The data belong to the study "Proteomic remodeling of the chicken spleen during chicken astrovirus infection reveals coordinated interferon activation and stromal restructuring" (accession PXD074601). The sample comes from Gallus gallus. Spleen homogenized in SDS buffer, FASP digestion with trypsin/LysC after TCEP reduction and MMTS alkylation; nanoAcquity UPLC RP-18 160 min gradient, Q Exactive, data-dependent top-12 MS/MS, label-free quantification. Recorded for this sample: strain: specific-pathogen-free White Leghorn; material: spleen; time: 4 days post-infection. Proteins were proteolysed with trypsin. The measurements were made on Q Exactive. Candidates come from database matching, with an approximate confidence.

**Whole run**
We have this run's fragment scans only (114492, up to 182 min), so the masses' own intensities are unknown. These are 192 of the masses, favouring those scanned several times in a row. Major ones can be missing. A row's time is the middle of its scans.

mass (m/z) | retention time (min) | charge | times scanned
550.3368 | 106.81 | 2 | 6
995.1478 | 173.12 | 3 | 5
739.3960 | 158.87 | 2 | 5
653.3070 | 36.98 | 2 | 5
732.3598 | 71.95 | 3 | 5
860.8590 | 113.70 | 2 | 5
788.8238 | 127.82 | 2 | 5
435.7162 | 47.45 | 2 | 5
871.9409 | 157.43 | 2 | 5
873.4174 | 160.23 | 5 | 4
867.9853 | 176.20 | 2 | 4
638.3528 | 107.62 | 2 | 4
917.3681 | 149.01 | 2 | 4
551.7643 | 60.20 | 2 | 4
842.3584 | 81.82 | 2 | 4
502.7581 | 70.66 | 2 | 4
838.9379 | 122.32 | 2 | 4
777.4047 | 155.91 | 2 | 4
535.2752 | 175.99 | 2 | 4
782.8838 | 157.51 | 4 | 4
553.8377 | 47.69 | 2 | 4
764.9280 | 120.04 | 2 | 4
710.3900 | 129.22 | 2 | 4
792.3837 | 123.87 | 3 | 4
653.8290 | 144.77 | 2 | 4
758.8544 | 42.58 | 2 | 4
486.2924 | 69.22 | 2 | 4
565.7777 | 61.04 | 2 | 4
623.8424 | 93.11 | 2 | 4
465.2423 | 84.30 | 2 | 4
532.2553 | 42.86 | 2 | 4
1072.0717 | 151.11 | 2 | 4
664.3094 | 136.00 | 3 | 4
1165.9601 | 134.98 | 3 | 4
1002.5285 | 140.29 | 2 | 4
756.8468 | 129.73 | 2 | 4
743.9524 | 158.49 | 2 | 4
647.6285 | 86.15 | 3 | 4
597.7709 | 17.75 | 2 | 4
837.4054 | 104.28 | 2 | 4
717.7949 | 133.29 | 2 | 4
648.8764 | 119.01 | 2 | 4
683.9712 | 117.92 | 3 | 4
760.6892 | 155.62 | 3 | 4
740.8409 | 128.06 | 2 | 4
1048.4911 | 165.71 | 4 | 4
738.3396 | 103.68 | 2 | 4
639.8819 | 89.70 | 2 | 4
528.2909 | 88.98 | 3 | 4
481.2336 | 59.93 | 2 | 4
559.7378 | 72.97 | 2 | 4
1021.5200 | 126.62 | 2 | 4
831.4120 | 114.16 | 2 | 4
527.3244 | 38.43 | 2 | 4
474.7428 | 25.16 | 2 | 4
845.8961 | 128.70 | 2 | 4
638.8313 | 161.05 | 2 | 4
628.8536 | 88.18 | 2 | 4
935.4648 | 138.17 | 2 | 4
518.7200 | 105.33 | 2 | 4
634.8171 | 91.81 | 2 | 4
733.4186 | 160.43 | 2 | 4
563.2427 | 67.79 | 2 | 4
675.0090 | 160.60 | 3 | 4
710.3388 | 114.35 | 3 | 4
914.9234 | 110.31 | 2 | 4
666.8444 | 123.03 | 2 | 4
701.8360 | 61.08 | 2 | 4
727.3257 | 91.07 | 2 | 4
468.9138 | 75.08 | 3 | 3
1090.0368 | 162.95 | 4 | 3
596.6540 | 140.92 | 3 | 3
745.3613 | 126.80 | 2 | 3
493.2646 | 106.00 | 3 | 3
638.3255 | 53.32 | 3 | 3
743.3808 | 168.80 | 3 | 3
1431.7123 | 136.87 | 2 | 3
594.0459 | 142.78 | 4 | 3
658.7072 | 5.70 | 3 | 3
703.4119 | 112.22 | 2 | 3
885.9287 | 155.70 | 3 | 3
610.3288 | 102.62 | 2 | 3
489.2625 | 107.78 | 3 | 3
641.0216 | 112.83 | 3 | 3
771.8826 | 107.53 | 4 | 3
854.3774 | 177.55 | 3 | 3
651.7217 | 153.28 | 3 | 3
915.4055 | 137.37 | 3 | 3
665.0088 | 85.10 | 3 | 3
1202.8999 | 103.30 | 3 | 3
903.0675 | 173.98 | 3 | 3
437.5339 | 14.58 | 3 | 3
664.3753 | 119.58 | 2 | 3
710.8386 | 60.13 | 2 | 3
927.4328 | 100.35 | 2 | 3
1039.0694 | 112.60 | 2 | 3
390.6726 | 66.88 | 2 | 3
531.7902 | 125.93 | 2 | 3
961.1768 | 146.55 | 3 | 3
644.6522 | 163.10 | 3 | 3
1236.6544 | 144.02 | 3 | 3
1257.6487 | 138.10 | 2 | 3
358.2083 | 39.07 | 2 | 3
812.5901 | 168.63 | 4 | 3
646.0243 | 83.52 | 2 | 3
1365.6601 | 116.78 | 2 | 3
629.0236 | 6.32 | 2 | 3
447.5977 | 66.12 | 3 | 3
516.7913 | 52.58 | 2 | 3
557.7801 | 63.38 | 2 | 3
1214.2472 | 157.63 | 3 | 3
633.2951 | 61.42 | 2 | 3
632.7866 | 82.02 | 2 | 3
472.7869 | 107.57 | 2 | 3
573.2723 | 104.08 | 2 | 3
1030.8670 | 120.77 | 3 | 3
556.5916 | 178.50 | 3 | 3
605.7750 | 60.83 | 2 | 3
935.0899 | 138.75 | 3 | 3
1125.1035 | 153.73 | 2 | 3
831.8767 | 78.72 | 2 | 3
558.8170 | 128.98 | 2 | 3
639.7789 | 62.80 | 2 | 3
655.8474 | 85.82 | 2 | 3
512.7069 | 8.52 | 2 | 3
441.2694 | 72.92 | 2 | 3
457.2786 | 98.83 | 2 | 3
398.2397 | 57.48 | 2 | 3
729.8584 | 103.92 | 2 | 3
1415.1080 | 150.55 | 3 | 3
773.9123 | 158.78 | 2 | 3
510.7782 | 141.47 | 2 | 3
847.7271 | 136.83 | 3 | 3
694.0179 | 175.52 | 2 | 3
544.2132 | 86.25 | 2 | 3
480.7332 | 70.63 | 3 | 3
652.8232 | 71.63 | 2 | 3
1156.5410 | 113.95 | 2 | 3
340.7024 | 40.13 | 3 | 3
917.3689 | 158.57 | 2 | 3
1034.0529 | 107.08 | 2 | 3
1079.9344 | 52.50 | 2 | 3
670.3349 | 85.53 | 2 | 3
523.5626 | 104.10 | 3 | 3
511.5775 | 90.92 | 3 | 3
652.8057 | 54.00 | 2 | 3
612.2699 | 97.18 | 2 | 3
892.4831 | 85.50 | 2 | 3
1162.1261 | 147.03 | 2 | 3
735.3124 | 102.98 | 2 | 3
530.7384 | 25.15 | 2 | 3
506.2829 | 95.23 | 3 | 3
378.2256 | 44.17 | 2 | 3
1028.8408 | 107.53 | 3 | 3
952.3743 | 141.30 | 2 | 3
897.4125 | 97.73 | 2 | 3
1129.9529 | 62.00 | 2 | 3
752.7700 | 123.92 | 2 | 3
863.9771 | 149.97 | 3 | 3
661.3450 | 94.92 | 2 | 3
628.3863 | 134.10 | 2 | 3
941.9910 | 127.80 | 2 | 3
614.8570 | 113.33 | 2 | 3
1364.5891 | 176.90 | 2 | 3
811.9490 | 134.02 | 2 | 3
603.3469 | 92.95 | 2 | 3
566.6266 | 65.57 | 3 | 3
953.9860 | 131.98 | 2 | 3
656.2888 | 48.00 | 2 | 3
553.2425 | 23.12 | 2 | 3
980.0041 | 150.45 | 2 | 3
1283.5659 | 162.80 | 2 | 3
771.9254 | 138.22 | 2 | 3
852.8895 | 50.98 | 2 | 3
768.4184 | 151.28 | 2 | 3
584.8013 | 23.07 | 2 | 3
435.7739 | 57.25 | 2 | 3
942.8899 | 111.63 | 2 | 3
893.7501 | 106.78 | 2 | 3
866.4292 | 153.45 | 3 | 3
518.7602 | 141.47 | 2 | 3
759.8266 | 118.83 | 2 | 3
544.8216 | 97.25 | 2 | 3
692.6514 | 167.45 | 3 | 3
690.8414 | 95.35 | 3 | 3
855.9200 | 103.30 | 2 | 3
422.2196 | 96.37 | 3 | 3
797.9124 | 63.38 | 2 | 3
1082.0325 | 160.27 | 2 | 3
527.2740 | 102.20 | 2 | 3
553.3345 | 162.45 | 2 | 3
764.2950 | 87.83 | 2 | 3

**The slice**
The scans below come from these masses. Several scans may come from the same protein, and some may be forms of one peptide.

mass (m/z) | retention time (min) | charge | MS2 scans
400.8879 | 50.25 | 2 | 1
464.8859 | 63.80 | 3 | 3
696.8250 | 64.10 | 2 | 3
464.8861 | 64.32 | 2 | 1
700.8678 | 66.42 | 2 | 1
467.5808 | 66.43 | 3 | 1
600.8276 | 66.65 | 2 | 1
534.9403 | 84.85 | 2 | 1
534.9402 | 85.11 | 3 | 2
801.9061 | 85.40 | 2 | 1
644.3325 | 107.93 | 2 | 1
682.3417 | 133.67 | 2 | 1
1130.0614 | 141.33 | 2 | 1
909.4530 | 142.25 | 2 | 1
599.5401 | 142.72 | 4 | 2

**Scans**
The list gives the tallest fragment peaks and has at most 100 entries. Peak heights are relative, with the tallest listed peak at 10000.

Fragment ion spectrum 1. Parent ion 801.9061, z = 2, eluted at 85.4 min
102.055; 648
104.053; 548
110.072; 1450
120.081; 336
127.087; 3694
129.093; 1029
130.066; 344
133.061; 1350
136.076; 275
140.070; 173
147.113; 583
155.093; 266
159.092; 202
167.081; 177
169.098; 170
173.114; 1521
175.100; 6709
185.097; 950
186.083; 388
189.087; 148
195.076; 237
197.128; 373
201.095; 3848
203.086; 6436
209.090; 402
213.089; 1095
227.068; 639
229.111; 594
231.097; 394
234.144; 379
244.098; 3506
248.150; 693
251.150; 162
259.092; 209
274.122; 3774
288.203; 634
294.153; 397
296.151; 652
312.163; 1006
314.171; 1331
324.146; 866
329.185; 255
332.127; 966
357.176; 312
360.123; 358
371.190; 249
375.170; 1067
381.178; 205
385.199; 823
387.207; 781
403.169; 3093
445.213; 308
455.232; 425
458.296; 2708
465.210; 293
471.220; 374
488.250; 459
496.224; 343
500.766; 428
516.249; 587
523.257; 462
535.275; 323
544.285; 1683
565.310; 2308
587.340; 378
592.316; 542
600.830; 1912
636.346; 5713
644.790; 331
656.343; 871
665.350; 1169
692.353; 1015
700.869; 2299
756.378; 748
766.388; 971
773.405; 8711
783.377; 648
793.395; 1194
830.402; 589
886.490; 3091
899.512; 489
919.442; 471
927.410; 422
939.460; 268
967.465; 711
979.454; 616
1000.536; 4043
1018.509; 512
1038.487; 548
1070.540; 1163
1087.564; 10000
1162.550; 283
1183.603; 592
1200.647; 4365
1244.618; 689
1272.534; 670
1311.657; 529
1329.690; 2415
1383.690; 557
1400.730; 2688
Sequence: AMAELSNLHAYNLR
Estimated confidence: 99%
Other possibilities: -
Protein: Hemoglobin subunit alpha-D (HBAD, P02001) (or a close relative)
Peak assignments:
102.055 Imm-E
104.053 Imm-M
110.072 Imm-H
136.076 Imm-Y
203.086 b2
251.150 int. LH
274.122 b3
288.203 y2
314.171 int. AEL
332.127 int. MAE
375.170 a4
403.169 b4
445.213 int. MAEL
488.250 a5
500.766 y8²⁺
516.249 b5
535.275 y9-H2O²⁺
544.285 y9²⁺
565.310 y4
592.316 y10-NH3²⁺
600.830 y10²⁺
636.346 y5
656.343 y11-H2O²⁺
665.350 y11²⁺
692.353 y12-NH3²⁺
700.869 y12²⁺
756.378 y6-NH3
766.388 y13²⁺
773.405 y6
793.395 p-NH3²⁺
830.402 b8
886.490 y7
967.465 b9
1000.536 y8
1070.540 y9-NH3
1087.564 y9
1200.647 y10
1329.690 y11
1383.690 y12-NH3
1400.730 y12

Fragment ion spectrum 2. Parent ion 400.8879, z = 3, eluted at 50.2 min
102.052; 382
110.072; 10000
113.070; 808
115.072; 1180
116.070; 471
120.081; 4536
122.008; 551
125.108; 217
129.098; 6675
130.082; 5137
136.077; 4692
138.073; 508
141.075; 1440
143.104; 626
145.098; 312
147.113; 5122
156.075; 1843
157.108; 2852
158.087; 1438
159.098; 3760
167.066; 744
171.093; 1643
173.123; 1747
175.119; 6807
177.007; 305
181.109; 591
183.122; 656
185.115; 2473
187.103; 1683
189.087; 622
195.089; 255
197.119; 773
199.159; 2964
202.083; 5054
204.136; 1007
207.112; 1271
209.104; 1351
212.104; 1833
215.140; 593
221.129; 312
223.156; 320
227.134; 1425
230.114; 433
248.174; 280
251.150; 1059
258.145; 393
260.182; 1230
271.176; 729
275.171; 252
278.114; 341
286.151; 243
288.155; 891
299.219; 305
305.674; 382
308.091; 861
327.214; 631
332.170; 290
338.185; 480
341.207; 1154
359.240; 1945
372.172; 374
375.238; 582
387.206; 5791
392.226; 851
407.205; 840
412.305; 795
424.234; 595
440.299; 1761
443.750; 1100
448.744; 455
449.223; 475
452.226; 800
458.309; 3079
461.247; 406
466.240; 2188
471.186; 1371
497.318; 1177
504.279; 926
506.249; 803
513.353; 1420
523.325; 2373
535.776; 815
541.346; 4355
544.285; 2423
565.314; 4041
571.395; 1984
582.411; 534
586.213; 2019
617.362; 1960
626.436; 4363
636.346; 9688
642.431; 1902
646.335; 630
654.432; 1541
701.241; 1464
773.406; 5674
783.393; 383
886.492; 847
Against scan 1, the neutral mass is about 402.16 Da lighter. The peaks in common include that scan's y6, y7 and y9²⁺. Shifted by that mass: that scan's b9 to 565.314 (b5 here).
Sequence: LSNLHAYNLR
Estimated confidence: 99%
Other possibilities: -
Protein: Hemoglobin subunit alpha-D (HBAD, P02001) (or a close relative)
Peak assignments:
110.072 Imm-H
136.077 Imm-Y
157.108 y1-H2O
175.119 y1
271.176 y2-NH3
387.206 y6²⁺
443.750 y7²⁺
452.226 int. SNLH
535.776 y9-NH3²⁺
544.285 y9²⁺
565.314 b5
636.346 b6
773.406 y6
886.492 y7

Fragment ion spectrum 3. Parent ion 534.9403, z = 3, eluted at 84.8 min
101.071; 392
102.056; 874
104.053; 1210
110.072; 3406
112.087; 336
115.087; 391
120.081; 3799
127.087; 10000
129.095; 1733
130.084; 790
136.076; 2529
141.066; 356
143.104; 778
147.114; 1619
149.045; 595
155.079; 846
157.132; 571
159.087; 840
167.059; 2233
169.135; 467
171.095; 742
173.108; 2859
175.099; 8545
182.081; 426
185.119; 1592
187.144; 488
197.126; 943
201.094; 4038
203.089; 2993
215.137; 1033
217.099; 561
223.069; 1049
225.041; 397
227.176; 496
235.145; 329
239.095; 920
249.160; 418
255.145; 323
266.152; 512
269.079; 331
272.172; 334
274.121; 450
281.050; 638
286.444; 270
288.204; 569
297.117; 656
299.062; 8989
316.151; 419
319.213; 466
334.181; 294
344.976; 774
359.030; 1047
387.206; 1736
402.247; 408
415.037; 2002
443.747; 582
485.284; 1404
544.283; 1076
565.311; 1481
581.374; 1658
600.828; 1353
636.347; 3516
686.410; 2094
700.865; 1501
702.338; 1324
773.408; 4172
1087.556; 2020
Same neutral mass as scan 1, at another charge. Shared peaks include scan 1's y2, y4, y5, y6, y9, y9²⁺, y10²⁺ and y12²⁺.
Sequence: AMAELSNLHAYNLR
Estimated confidence: 99%
Other possibilities: -
Protein: Hemoglobin subunit alpha-D (HBAD, P02001) (or a close relative)
Peak assignments:
102.056 Imm-E
104.053 Imm-M
110.072 Imm-H
112.087 Imm-R-NH3
136.076 Imm-Y
274.121 b3
288.204 y2
387.206 y6²⁺
402.247 y3
443.747 y7²⁺
544.283 y9²⁺
565.311 y4
600.828 y10²⁺
636.347 y5
700.865 y12²⁺
773.408 y6
1087.556 y9

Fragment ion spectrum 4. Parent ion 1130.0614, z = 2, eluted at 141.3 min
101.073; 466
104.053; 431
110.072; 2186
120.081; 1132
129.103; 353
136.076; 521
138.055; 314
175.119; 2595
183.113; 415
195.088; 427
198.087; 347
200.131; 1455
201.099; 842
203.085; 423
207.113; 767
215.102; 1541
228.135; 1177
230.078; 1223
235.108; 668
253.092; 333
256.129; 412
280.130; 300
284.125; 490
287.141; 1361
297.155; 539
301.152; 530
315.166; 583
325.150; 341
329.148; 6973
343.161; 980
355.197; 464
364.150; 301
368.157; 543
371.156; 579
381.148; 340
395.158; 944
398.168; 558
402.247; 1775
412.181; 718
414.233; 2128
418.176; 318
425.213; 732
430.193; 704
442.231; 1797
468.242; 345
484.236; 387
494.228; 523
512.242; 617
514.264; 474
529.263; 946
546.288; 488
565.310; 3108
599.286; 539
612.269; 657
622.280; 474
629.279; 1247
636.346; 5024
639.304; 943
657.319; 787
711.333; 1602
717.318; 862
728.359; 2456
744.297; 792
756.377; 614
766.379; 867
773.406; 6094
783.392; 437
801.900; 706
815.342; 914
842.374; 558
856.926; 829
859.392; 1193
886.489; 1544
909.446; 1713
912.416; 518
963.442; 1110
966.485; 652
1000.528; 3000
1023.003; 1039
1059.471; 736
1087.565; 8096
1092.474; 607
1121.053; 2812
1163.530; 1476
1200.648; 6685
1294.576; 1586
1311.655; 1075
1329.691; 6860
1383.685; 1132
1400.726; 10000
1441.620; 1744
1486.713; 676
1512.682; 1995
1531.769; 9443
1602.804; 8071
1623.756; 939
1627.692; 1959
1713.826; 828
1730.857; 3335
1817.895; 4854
Compared with scan 3, the neutral mass is about 656.31 Da heavier. Shared peaks include that scan's y3, y4, y5, y6 and y9.
Sequence: VDNLSQAMAELSNLHAYNLR
Estimated confidence: 99%
Other possibilities: -
Protein: Hemoglobin subunit alpha-D (HBAD, P02001) (or a close relative)
Peak assignments:
104.053 Imm-M
110.072 Imm-H
136.076 Imm-Y
175.119 y1
203.085 int. AM
207.113 int. AY-CO
215.102 b2
228.135 int. NL
230.078 int. DN
235.108 int. AY
297.155 int. NLS-H2O
301.152 a3
315.166 int. NLS
329.148 b3
343.161 int. DNL
402.247 y3
414.233 a4
418.176 int. SQAM
430.193 int. DNLS
442.231 b4
512.242 b5-NH3
529.263 b5
565.310 y4
636.346 y5
639.304 b6-H2O
657.319 b6
711.333 b7-NH3
728.359 b7
756.377 y6-NH3
766.379 y13²⁺
773.406 y6
801.900 y14²⁺
842.374 b8-NH3
856.926 y15-H2O²⁺
859.392 b8
886.489 y7
909.446 y16²⁺
912.416 b9-H2O
1000.528 y8
1023.003 y18²⁺
1059.471 b10
1087.565 y9
1121.053 p-H2O²⁺
1200.648 y10
1329.691 y11
1383.685 y12-NH3
1400.726 y12
1486.713 b14
1531.769 y13
1602.804 y14
1623.756 b15
1713.826 y15-NH3
1730.857 y15
1817.895 y16

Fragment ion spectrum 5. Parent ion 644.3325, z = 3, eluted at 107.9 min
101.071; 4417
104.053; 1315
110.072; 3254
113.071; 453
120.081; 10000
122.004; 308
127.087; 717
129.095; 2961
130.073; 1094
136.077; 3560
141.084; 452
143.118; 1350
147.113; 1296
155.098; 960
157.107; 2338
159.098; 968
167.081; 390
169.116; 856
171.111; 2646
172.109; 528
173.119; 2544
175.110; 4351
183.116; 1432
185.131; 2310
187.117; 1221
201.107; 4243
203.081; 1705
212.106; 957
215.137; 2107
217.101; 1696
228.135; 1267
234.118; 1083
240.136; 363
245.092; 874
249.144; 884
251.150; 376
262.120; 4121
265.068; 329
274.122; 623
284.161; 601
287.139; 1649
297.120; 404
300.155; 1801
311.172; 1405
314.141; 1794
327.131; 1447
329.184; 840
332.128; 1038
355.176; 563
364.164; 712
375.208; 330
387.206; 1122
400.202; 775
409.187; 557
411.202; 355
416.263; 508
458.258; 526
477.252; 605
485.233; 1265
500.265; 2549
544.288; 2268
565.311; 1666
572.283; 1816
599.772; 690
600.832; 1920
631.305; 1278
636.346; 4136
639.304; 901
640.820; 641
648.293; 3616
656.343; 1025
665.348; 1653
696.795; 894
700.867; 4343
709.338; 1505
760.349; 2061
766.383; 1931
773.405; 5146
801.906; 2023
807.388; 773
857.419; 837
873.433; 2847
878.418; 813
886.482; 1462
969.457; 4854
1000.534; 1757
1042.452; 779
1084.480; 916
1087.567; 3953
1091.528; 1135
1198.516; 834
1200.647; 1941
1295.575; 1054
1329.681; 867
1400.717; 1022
Compared with scan 4, this peptide measures about 328.13 Da lighter. The peaks in common include that scan's y7, y8, y9, y10, y11, y12, y13²⁺ and y14²⁺. Moved by the same mass: scan 4's b6 to 329.184 (b3 here).
Sequence: LSQAMAELSNLHAYNLR
Estimated confidence: 99%
Other possibilities: -
Protein: Hemoglobin subunit alpha-D (HBAD, P02001) (or a close relative)
Peak assignments:
101.071 Imm-Q
104.053 Imm-M
110.072 Imm-H
136.077 Imm-Y
157.107 y1-H2O
183.116 b2-H2O
274.122 int. AMA
311.172 b3-H2O
329.184 b3
332.128 int. MAE
387.206 y6²⁺
544.288 y9²⁺
565.311 y4
600.832 y10²⁺
636.346 y5
656.343 y11-H2O²⁺
665.348 y11²⁺
700.867 y12²⁺
766.383 y13²⁺
773.405 y6
801.906 y14²⁺
857.419 y15-NH3²⁺
886.482 y7
1000.534 y8
1087.567 y9
1200.647 y10
1329.681 y11
1400.717 y12

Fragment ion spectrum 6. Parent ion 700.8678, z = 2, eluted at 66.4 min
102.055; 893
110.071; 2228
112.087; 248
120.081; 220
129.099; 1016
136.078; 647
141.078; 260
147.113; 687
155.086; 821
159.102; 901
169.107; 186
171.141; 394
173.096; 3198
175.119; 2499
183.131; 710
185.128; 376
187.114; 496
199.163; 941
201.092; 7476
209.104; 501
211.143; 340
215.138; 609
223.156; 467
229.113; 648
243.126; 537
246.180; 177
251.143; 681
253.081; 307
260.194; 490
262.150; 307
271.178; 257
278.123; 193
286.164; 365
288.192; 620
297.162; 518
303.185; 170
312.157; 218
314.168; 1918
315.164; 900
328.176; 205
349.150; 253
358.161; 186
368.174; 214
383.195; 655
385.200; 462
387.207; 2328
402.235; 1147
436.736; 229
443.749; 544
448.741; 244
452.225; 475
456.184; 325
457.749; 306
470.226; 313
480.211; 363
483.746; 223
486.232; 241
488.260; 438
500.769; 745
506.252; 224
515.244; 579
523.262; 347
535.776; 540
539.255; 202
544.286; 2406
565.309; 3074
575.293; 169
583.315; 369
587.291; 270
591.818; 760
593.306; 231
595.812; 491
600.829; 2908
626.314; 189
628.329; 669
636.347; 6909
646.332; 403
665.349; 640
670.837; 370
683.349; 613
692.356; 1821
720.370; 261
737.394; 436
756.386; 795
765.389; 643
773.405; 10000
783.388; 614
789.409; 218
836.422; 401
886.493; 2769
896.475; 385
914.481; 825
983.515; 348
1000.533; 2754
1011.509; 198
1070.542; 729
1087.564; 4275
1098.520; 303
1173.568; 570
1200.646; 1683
Compared with scan 2, the neutral mass is about 200.08 Da heavier. Shared peaks include that scan's y1, y6, y6²⁺, y7, y7²⁺ and y9²⁺. Moved by the same mass: scan 2's b5 to 765.389 (b7 here), b6 to 836.422 (b8 here).
Sequence: AELSNLHAYNLR
Estimated confidence: 99%
Other possibilities: -
Protein: Hemoglobin subunit alpha-D (HBAD, P02001) (or a close relative)
Peak assignments:
102.055 Imm-E
110.071 Imm-H
112.087 Imm-R-NH3
136.078 Imm-Y
175.119 y1
209.104 int. HA
271.178 y2-NH3
314.168 b3
315.164 int. LSN
349.150 int. AYN
383.195 b7²⁺
387.207 y6²⁺
443.749 y7²⁺
452.225 int. SNLH
500.769 y8²⁺
515.244 b5
535.776 y9-NH3²⁺
544.286 y9²⁺
565.309 y4
591.818 y10-H2O²⁺
600.829 y10²⁺
628.329 b6
636.347 y5
665.349 y11²⁺
692.356 p-NH3²⁺
737.394 a7
756.386 y6-NH3
765.389 b7
773.405 y6
836.422 b8
886.493 y7
983.515 y8-NH3
1000.533 y8
1070.542 y9-NH3
1087.564 y9
1200.646 y10

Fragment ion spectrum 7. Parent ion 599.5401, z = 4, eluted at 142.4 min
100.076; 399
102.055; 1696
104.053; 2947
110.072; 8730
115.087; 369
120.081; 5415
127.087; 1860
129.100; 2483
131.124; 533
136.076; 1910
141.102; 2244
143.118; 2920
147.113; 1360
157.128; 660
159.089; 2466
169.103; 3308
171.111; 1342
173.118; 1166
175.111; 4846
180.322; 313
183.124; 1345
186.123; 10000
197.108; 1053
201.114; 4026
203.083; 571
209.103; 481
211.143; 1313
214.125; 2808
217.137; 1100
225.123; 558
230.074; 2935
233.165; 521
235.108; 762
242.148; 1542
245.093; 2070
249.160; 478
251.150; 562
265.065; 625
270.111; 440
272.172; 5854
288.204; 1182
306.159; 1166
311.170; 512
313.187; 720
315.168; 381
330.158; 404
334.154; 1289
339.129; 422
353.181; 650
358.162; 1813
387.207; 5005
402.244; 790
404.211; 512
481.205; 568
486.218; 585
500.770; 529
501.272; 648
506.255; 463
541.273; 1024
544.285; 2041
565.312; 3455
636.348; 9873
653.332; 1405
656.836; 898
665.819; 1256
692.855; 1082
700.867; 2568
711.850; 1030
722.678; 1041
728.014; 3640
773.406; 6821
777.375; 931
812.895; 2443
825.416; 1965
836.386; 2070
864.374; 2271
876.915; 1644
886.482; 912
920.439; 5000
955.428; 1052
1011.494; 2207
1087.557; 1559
Relative to scan 4, the neutral mass is about 136.02 Da heavier. The peaks in common include that scan's y3, y4, y5, y6, y7 and y9.
Sequence: NVDNLSQAMAELSNLHAYNLR and a sodium ion in place of a proton (+21.982 Da), position not fixed by the fragments
Estimated confidence: 90%
Other possibilities: -
Protein: Hemoglobin subunit alpha-D (HBAD, P02001) (or a close relative)
Peak assignments:
104.053 Imm-M
110.072 Imm-H
136.076 Imm-Y
186.123 a2
203.083 int. AM
209.103 int. HA
230.074 int. DN
235.108 int. AY
251.150 int. LH
288.204 y2
315.168 int. NLS
387.207 y6²⁺
402.244 y3
500.770 y8²⁺
501.272 y8²⁺ iso1
544.285 y9²⁺
565.312 y4
636.348 y5
711.850 y12²⁺
728.014 y19³⁺
773.406 y6
777.375 y13²⁺
812.895 y14²⁺
876.915 y15²⁺
886.482 y7
920.439 y16²⁺
955.428 b9-H2O
1087.557 y9

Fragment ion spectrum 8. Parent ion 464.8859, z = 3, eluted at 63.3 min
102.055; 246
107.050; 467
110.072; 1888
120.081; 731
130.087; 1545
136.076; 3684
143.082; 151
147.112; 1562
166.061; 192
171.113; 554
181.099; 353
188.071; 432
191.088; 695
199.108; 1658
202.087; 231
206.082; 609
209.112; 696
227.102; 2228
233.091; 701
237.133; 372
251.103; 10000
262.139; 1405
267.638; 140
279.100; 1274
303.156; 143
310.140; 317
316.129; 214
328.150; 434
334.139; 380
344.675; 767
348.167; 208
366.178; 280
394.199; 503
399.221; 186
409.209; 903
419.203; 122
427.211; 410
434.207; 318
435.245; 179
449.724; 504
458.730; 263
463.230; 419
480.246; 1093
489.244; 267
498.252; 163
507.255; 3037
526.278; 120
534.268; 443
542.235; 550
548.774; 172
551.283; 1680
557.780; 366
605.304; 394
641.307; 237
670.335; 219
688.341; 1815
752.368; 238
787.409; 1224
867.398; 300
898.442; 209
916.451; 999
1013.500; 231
Sequence: DYTPEVHAAFDK
Estimated confidence: 99%
Other possibilities: -
Protein: Hemoglobin subunit alpha-D (HBAD, P02001) (or a close relative)
Peak assignments:
102.055 Imm-E
110.072 Imm-H
120.081 Imm-F
130.087 y1-NH3
136.076 Imm-Y
143.082 int. AA
147.112 y1
171.113 int. TP-CO
181.099 int. TP-H2O
199.108 int. TP
227.102 int. PE
237.133 int. VH
251.103 a2
262.139 y2
279.100 b2
310.140 int. TPE-H2O
328.150 int. TPE
334.139 int. AFD
344.675 y6²⁺
348.167 int. EVH-H2O
366.178 int. EVH
409.209 y3
427.211 int. HAAF
449.724 y8-H2O²⁺
458.730 y8²⁺
463.230 int. PEVH
480.246 y4
498.252 y9-H2O²⁺
507.255 y9²⁺
534.268 int. PEVHA
548.774 y10-H2O²⁺
551.283 y5
557.780 y10²⁺
605.304 int. PEVHAA
670.335 y6-H2O
688.341 y6
787.409 y7
898.442 y8-H2O
916.451 y8
1013.500 y9

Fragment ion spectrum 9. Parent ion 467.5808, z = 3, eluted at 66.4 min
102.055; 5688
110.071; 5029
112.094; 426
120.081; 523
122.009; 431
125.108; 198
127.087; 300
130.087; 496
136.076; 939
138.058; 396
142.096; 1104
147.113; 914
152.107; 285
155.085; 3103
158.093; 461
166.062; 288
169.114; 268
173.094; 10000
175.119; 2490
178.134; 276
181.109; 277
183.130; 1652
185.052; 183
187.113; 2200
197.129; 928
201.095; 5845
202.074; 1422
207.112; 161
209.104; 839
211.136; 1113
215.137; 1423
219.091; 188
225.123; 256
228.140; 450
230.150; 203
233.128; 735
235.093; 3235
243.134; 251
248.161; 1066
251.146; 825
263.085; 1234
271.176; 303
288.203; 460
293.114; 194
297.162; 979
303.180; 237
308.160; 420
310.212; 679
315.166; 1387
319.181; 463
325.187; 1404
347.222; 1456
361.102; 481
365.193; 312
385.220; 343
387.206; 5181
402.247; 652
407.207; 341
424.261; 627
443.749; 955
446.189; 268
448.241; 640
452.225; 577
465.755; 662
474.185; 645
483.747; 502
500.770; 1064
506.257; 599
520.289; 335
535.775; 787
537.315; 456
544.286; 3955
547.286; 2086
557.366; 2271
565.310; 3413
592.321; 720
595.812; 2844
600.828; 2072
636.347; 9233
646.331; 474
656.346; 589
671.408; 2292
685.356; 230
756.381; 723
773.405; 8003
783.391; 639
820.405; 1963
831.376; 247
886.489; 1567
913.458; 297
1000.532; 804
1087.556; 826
Same neutral mass as scan 6, at another charge and at about the same time. Recurring here: that scan's y6²⁺, y7, y7²⁺, y8, y8²⁺, y9, y9²⁺ and y10²⁺.
Sequence: AELSNLHAYNLR
Estimated confidence: 99%
Other possibilities: -
Protein: Hemoglobin subunit alpha-D (HBAD, P02001) (or a close relative)
Peak assignments:
102.055 Imm-E
110.071 Imm-H
136.076 Imm-Y
158.093 y1-NH3
173.094 a2
175.119 y1
181.109 int. HA-CO
209.104 int. HA
225.123 int. EL-H2O
243.134 int. EL
271.176 y2-NH3
288.203 y2
315.166 int. LSN
365.193 int. NLH
385.220 y3-NH3
387.206 y6²⁺
402.247 y3
443.749 y7²⁺
452.225 int. SNLH
500.770 y8²⁺
535.775 y9-NH3²⁺
544.286 y9²⁺
565.310 y4
592.321 y10-NH3²⁺
600.828 y10²⁺
636.347 y5
656.346 y11-H2O²⁺
756.381 y6-NH3
773.405 y6
886.489 y7
1000.532 y8
1087.556 y9

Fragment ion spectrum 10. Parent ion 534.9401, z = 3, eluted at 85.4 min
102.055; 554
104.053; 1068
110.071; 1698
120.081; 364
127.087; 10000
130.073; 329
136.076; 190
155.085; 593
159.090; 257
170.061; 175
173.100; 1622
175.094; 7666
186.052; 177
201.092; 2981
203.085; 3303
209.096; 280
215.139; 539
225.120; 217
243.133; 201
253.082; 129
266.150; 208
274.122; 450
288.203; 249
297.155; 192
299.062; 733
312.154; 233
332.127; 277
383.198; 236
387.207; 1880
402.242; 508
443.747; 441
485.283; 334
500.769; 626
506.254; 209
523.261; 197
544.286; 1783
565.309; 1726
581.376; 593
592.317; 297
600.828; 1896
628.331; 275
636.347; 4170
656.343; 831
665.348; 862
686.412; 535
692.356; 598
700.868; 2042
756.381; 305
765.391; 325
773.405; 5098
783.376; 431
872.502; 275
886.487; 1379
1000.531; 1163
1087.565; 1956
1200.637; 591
Same precursor as scan 3. Shared peaks include that scan's y5, y6, y6²⁺, y7²⁺, y9, y9²⁺, y10²⁺ and y12²⁺.
Sequence: AMAELSNLHAYNLR
Estimated confidence: 99%
Other possibilities: -
Protein: Hemoglobin subunit alpha-D (HBAD, P02001) (or a close relative)
Peak assignments:
102.055 Imm-E
104.053 Imm-M
110.071 Imm-H
136.076 Imm-Y
203.085 b2
215.139 int. EL-CO
243.133 int. EL
274.122 b3
288.203 y2
332.127 int. MAE
387.207 y6²⁺
402.242 y3
443.747 y7²⁺
500.769 y8²⁺
544.286 y9²⁺
565.309 y4
592.317 y10-NH3²⁺
600.828 y10²⁺
636.347 y5
656.343 y11-H2O²⁺
665.348 y11²⁺
692.356 y12-NH3²⁺
700.868 y12²⁺
756.381 y6-NH3
773.405 y6
886.487 y7
1000.531 y8
1087.565 y9

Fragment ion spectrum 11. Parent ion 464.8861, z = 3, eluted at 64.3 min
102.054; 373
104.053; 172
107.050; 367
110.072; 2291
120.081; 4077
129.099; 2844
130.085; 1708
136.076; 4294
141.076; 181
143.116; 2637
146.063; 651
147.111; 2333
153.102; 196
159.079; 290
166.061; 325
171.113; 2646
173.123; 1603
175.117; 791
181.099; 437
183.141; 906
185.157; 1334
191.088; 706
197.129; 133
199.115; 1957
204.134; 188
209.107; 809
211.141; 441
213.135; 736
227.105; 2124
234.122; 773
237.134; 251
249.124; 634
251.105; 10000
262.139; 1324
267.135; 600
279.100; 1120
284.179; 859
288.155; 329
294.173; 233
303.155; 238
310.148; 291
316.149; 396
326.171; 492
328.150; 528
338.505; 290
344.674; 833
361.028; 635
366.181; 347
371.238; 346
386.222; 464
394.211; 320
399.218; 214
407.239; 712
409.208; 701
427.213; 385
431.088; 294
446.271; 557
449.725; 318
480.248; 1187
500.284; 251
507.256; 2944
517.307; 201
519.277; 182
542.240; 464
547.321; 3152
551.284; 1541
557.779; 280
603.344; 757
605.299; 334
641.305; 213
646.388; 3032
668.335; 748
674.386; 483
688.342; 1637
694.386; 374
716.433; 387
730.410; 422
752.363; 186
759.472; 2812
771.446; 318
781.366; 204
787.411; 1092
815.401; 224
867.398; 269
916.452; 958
The same precursor as scan 8. Recurring here: that scan's y4, y5, y6, y6²⁺, y7, y8, y9²⁺ and y10²⁺.
Sequence: DYTPEVHAAFDK
Estimated confidence: 99%
Other possibilities: -
Protein: Hemoglobin subunit alpha-D (HBAD, P02001) (or a close relative)
Peak assignments:
102.054 Imm-E
110.072 Imm-H
120.081 Imm-F
130.085 y1-NH3
136.076 Imm-Y
147.111 y1
227.105 int. PE
237.134 int. VH
251.105 a2
262.139 y2
279.100 b2
326.171 int. PEV
328.150 int. TPE
338.505 y9³⁺
344.674 y6²⁺
394.211 y7²⁺
409.208 y3
449.725 y8-H2O²⁺
480.248 y4
507.256 y9²⁺
551.284 y5
557.779 y10²⁺
688.342 y6
787.411 y7
916.452 y8

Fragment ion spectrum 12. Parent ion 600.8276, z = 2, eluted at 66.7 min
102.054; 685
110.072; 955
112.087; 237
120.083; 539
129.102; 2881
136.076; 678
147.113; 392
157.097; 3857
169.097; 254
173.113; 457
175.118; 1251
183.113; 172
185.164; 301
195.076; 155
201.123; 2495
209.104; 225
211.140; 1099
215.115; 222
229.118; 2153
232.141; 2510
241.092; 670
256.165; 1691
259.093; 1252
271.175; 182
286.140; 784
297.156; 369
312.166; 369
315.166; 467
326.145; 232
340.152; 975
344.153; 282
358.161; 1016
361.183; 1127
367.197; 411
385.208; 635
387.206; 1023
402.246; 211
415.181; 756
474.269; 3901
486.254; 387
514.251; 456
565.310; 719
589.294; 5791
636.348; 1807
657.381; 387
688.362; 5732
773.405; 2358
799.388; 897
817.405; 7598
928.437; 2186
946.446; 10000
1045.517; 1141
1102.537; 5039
The same neutral mass as scan 2, at another charge, but 16 min later. The peaks in common include that scan's b5, b6, y1, y6 and y6²⁺.
Sequence: LSNLHAYNLR
Estimated confidence: 99%
Other possibilities: -
Protein: Hemoglobin subunit alpha-D (HBAD, P02001) (or a close relative)
Peak assignments:
110.072 Imm-H
112.087 Imm-R-NH3
136.076 Imm-Y
175.118 y1
183.113 b2-H2O
201.123 b2
271.175 y2-NH3
297.156 b3-H2O
315.166 b3
387.206 y6²⁺
402.246 y3
565.310 b5
636.348 b6
773.405 y6

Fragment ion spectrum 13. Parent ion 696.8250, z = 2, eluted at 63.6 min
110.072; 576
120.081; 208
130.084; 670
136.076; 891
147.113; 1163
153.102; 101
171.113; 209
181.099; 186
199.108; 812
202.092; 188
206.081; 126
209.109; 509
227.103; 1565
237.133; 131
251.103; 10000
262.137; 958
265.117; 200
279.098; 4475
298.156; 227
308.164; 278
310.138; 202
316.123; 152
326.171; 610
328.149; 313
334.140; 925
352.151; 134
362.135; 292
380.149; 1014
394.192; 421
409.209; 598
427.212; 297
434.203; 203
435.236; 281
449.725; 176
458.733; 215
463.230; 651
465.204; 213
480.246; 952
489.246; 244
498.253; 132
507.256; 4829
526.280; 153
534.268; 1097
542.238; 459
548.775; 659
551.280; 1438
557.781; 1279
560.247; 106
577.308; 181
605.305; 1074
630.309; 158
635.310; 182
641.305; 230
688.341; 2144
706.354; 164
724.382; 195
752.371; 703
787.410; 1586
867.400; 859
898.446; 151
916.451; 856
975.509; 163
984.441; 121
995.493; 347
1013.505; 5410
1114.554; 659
The same neutral mass as scan 8, in a different charge state and at about the same time. Recurring here: that scan's y5, y6, y7, y8, y8²⁺, y9, y9²⁺ and y10²⁺.
Sequence: DYTPEVHAAFDK
Estimated confidence: 99%
Other possibilities: -
Protein: Hemoglobin subunit alpha-D (HBAD, P02001) (or a close relative)
Peak assignments:
110.072 Imm-H
120.081 Imm-F
130.084 y1-NH3
136.076 Imm-Y
147.113 y1
171.113 int. TP-CO
181.099 int. TP-H2O
199.108 int. TP
227.103 int. PE
237.133 int. VH
251.103 a2
262.137 y2
265.117 int. YT
279.098 b2
310.138 int. TPE-H2O
326.171 int. PEV
328.149 int. TPE
334.140 int. AFD
352.151 a3
362.135 b3-H2O
380.149 b3
409.209 y3
427.212 int. HAAF
449.725 y8-H2O²⁺
458.733 y8²⁺
463.230 int. PEVH
480.246 y4
498.253 y9-H2O²⁺
507.256 y9²⁺
534.268 int. PEVHA
548.775 y10-H2O²⁺
551.280 y5
557.781 y10²⁺
605.305 int. PEVHAA
630.309 y11-H2O²⁺
688.341 y6
787.410 y7
898.446 y8-H2O
916.451 y8
984.441 b9
995.493 y9-H2O
1013.505 y9
1114.554 y10

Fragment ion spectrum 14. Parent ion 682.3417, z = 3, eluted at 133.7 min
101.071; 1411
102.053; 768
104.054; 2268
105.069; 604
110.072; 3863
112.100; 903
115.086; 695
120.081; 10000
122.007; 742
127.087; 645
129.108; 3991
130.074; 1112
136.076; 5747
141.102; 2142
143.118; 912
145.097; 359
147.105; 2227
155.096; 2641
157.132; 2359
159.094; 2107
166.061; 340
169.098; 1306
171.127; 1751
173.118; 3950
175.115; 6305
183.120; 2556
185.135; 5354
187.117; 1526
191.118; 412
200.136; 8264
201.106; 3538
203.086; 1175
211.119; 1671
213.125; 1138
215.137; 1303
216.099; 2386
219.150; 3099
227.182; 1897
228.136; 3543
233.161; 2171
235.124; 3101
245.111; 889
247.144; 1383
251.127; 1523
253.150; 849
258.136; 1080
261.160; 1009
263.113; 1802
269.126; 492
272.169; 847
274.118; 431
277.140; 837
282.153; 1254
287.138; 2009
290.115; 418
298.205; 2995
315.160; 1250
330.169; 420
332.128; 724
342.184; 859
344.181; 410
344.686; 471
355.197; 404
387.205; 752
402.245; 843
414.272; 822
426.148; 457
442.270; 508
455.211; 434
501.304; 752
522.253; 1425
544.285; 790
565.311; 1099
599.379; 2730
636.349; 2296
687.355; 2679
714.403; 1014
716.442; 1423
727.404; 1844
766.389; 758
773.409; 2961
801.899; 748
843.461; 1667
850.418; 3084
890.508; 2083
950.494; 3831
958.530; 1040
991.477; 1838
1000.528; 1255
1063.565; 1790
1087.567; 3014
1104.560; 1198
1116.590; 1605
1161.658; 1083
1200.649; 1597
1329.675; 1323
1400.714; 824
Compared with scan 5, the neutral mass is about 114.03 Da heavier. Shared peaks include that scan's y8, y9, y9²⁺, y10, y11, y12, y13²⁺ and y14²⁺.
Sequence: NLSQAMAELSNLHAYNLR
Estimated confidence: 90%
Other possibilities: -
Protein: Hemoglobin subunit alpha-D (HBAD, P02001) (or a close relative)
Peak assignments:
101.071 Imm-Q
104.054 Imm-M
110.072 Imm-H
136.076 Imm-Y
200.136 a2
228.136 b2
332.128 int. MAE
387.205 y6²⁺
402.245 y3
544.285 y9²⁺
565.311 y4
636.349 y5
766.389 y13²⁺
773.409 y6
801.899 y14²⁺
1000.528 y8
1087.567 y9
1200.649 y10
1329.675 y11
1400.714 y12

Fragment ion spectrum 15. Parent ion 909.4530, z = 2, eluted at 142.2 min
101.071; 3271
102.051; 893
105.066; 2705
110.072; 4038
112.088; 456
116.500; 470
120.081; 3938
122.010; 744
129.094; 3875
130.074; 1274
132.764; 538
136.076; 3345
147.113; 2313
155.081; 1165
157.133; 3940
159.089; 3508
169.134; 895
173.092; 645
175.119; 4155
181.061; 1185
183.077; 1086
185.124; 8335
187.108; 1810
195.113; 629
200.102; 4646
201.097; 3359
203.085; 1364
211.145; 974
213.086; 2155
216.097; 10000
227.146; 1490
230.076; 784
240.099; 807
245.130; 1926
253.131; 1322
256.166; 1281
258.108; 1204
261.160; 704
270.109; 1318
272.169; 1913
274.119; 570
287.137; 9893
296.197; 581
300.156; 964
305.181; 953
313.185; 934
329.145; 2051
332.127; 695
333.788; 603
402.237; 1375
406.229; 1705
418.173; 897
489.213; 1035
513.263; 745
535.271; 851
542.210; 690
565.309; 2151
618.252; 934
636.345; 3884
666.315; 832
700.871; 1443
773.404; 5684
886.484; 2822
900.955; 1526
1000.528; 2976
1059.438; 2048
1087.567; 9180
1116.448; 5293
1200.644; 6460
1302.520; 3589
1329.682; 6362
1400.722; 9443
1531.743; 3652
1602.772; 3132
Against scan 5, the neutral mass is about 113.08 Da lighter. Shared peaks include that scan's y6, y7, y8, y9, y10, y11, y12 and y12²⁺. Moved by the same mass: scan 5's b3 to 216.097 (b2 here).
Sequence: SQAMAELSNLHAYNLR
Estimated confidence: 99%
Other possibilities: -
Protein: Hemoglobin subunit alpha-D (HBAD, P02001) (or a close relative)
Peak assignments:
101.071 Imm-Q
110.072 Imm-H
136.076 Imm-Y
175.119 y1
200.102 int. QA
203.085 int. AM
216.097 b2
270.109 b3-NH3
274.119 int. AMA
287.137 b3
332.127 int. MAE
418.173 b4
489.213 b5
535.271 y9-H2O²⁺
565.309 y4
618.252 b6
636.345 y5
700.871 y12²⁺
773.404 y6
886.484 y7
1000.528 y8
1087.567 y9
1200.644 y10
1329.682 y11
1400.722 y12
1531.743 y13

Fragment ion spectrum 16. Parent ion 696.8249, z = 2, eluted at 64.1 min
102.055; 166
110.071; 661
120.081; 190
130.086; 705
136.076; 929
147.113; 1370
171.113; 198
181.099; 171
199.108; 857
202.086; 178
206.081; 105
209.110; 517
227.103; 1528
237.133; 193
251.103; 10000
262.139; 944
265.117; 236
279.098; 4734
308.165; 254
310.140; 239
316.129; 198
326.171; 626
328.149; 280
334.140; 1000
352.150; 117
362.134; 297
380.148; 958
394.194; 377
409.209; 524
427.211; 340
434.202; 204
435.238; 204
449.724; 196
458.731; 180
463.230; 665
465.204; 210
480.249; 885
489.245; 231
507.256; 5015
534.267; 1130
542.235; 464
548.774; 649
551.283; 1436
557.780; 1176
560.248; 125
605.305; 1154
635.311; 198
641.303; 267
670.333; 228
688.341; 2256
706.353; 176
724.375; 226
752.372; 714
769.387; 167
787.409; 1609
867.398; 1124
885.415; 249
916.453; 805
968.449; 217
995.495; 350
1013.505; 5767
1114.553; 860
Same precursor as scan 13. The peaks in common include that scan's y6, y7, y8, y8²⁺, y9, y9²⁺, y10 and y10²⁺.
Sequence: DYTPEVHAAFDK
Estimated confidence: 99%
Other possibilities: -
Protein: Hemoglobin subunit alpha-D (HBAD, P02001) (or a close relative)
Peak assignments:
102.055 Imm-E
110.071 Imm-H
120.081 Imm-F
130.086 y1-NH3
136.076 Imm-Y
147.113 y1
171.113 int. TP-CO
199.108 int. TP
227.103 int. PE
237.133 int. VH
251.103 a2
262.139 y2
265.117 int. YT
279.098 b2
310.140 int. TPE-H2O
326.171 int. PEV
328.149 int. TPE
334.140 int. AFD
352.150 a3
362.134 b3-H2O
380.148 b3
409.209 y3
427.211 int. HAAF
449.724 y8-H2O²⁺
458.731 y8²⁺
463.230 int. PEVH
480.249 y4
507.256 y9²⁺
534.267 int. PEVHA
548.774 y10-H2O²⁺
551.283 y5
557.780 y10²⁺
605.305 int. PEVHAA
670.333 y6-H2O
688.341 y6
787.409 y7
916.453 y8
995.495 y9-H2O
1013.505 y9
1114.553 y10

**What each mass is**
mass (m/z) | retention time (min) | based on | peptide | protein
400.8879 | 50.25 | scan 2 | LSNLHAYNLR | HBAD (or a close relative)
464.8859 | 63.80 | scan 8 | DYTPEVHAAFDK | HBAD (or a close relative)
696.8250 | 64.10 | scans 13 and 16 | DYTPEVHAAFDK | HBAD (or a close relative)
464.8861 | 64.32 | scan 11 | DYTPEVHAAFDK | HBAD (or a close relative)
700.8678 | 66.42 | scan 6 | AELSNLHAYNLR | HBAD (or a close relative)
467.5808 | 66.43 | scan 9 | AELSNLHAYNLR | HBAD (or a close relative)
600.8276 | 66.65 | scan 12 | LSNLHAYNLR | HBAD (or a close relative)
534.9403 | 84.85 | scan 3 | AMAELSNLHAYNLR | HBAD (or a close relative)
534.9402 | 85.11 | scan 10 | AMAELSNLHAYNLR | HBAD (or a close relative)
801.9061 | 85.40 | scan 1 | AMAELSNLHAYNLR | HBAD (or a close relative)
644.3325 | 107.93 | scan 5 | LSQAMAELSNLHAYNLR | HBAD (or a close relative)
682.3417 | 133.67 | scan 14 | NLSQAMAELSNLHAYNLR | HBAD (or a close relative)
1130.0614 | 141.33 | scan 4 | VDNLSQAMAELSNLHAYNLR | HBAD (or a close relative)
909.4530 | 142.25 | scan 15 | SQAMAELSNLHAYNLR | HBAD (or a close relative)
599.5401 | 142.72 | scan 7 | NVDNLSQAMAELSNLHAYNLR plus a sodium ion in place of a proton (+21.982 Da), site not determined | HBAD (or a close relative)

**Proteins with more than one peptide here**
- Scans 1, 2, 3, 4, 5, 6, 7, 8, 9, 10, 11, 12, 13, 14, 15 and 16: 9 peptides of Hemoglobin subunit alpha-D (HBAD, P02001). These scans cover residues 72-92 and 116-127 of its 141 residues.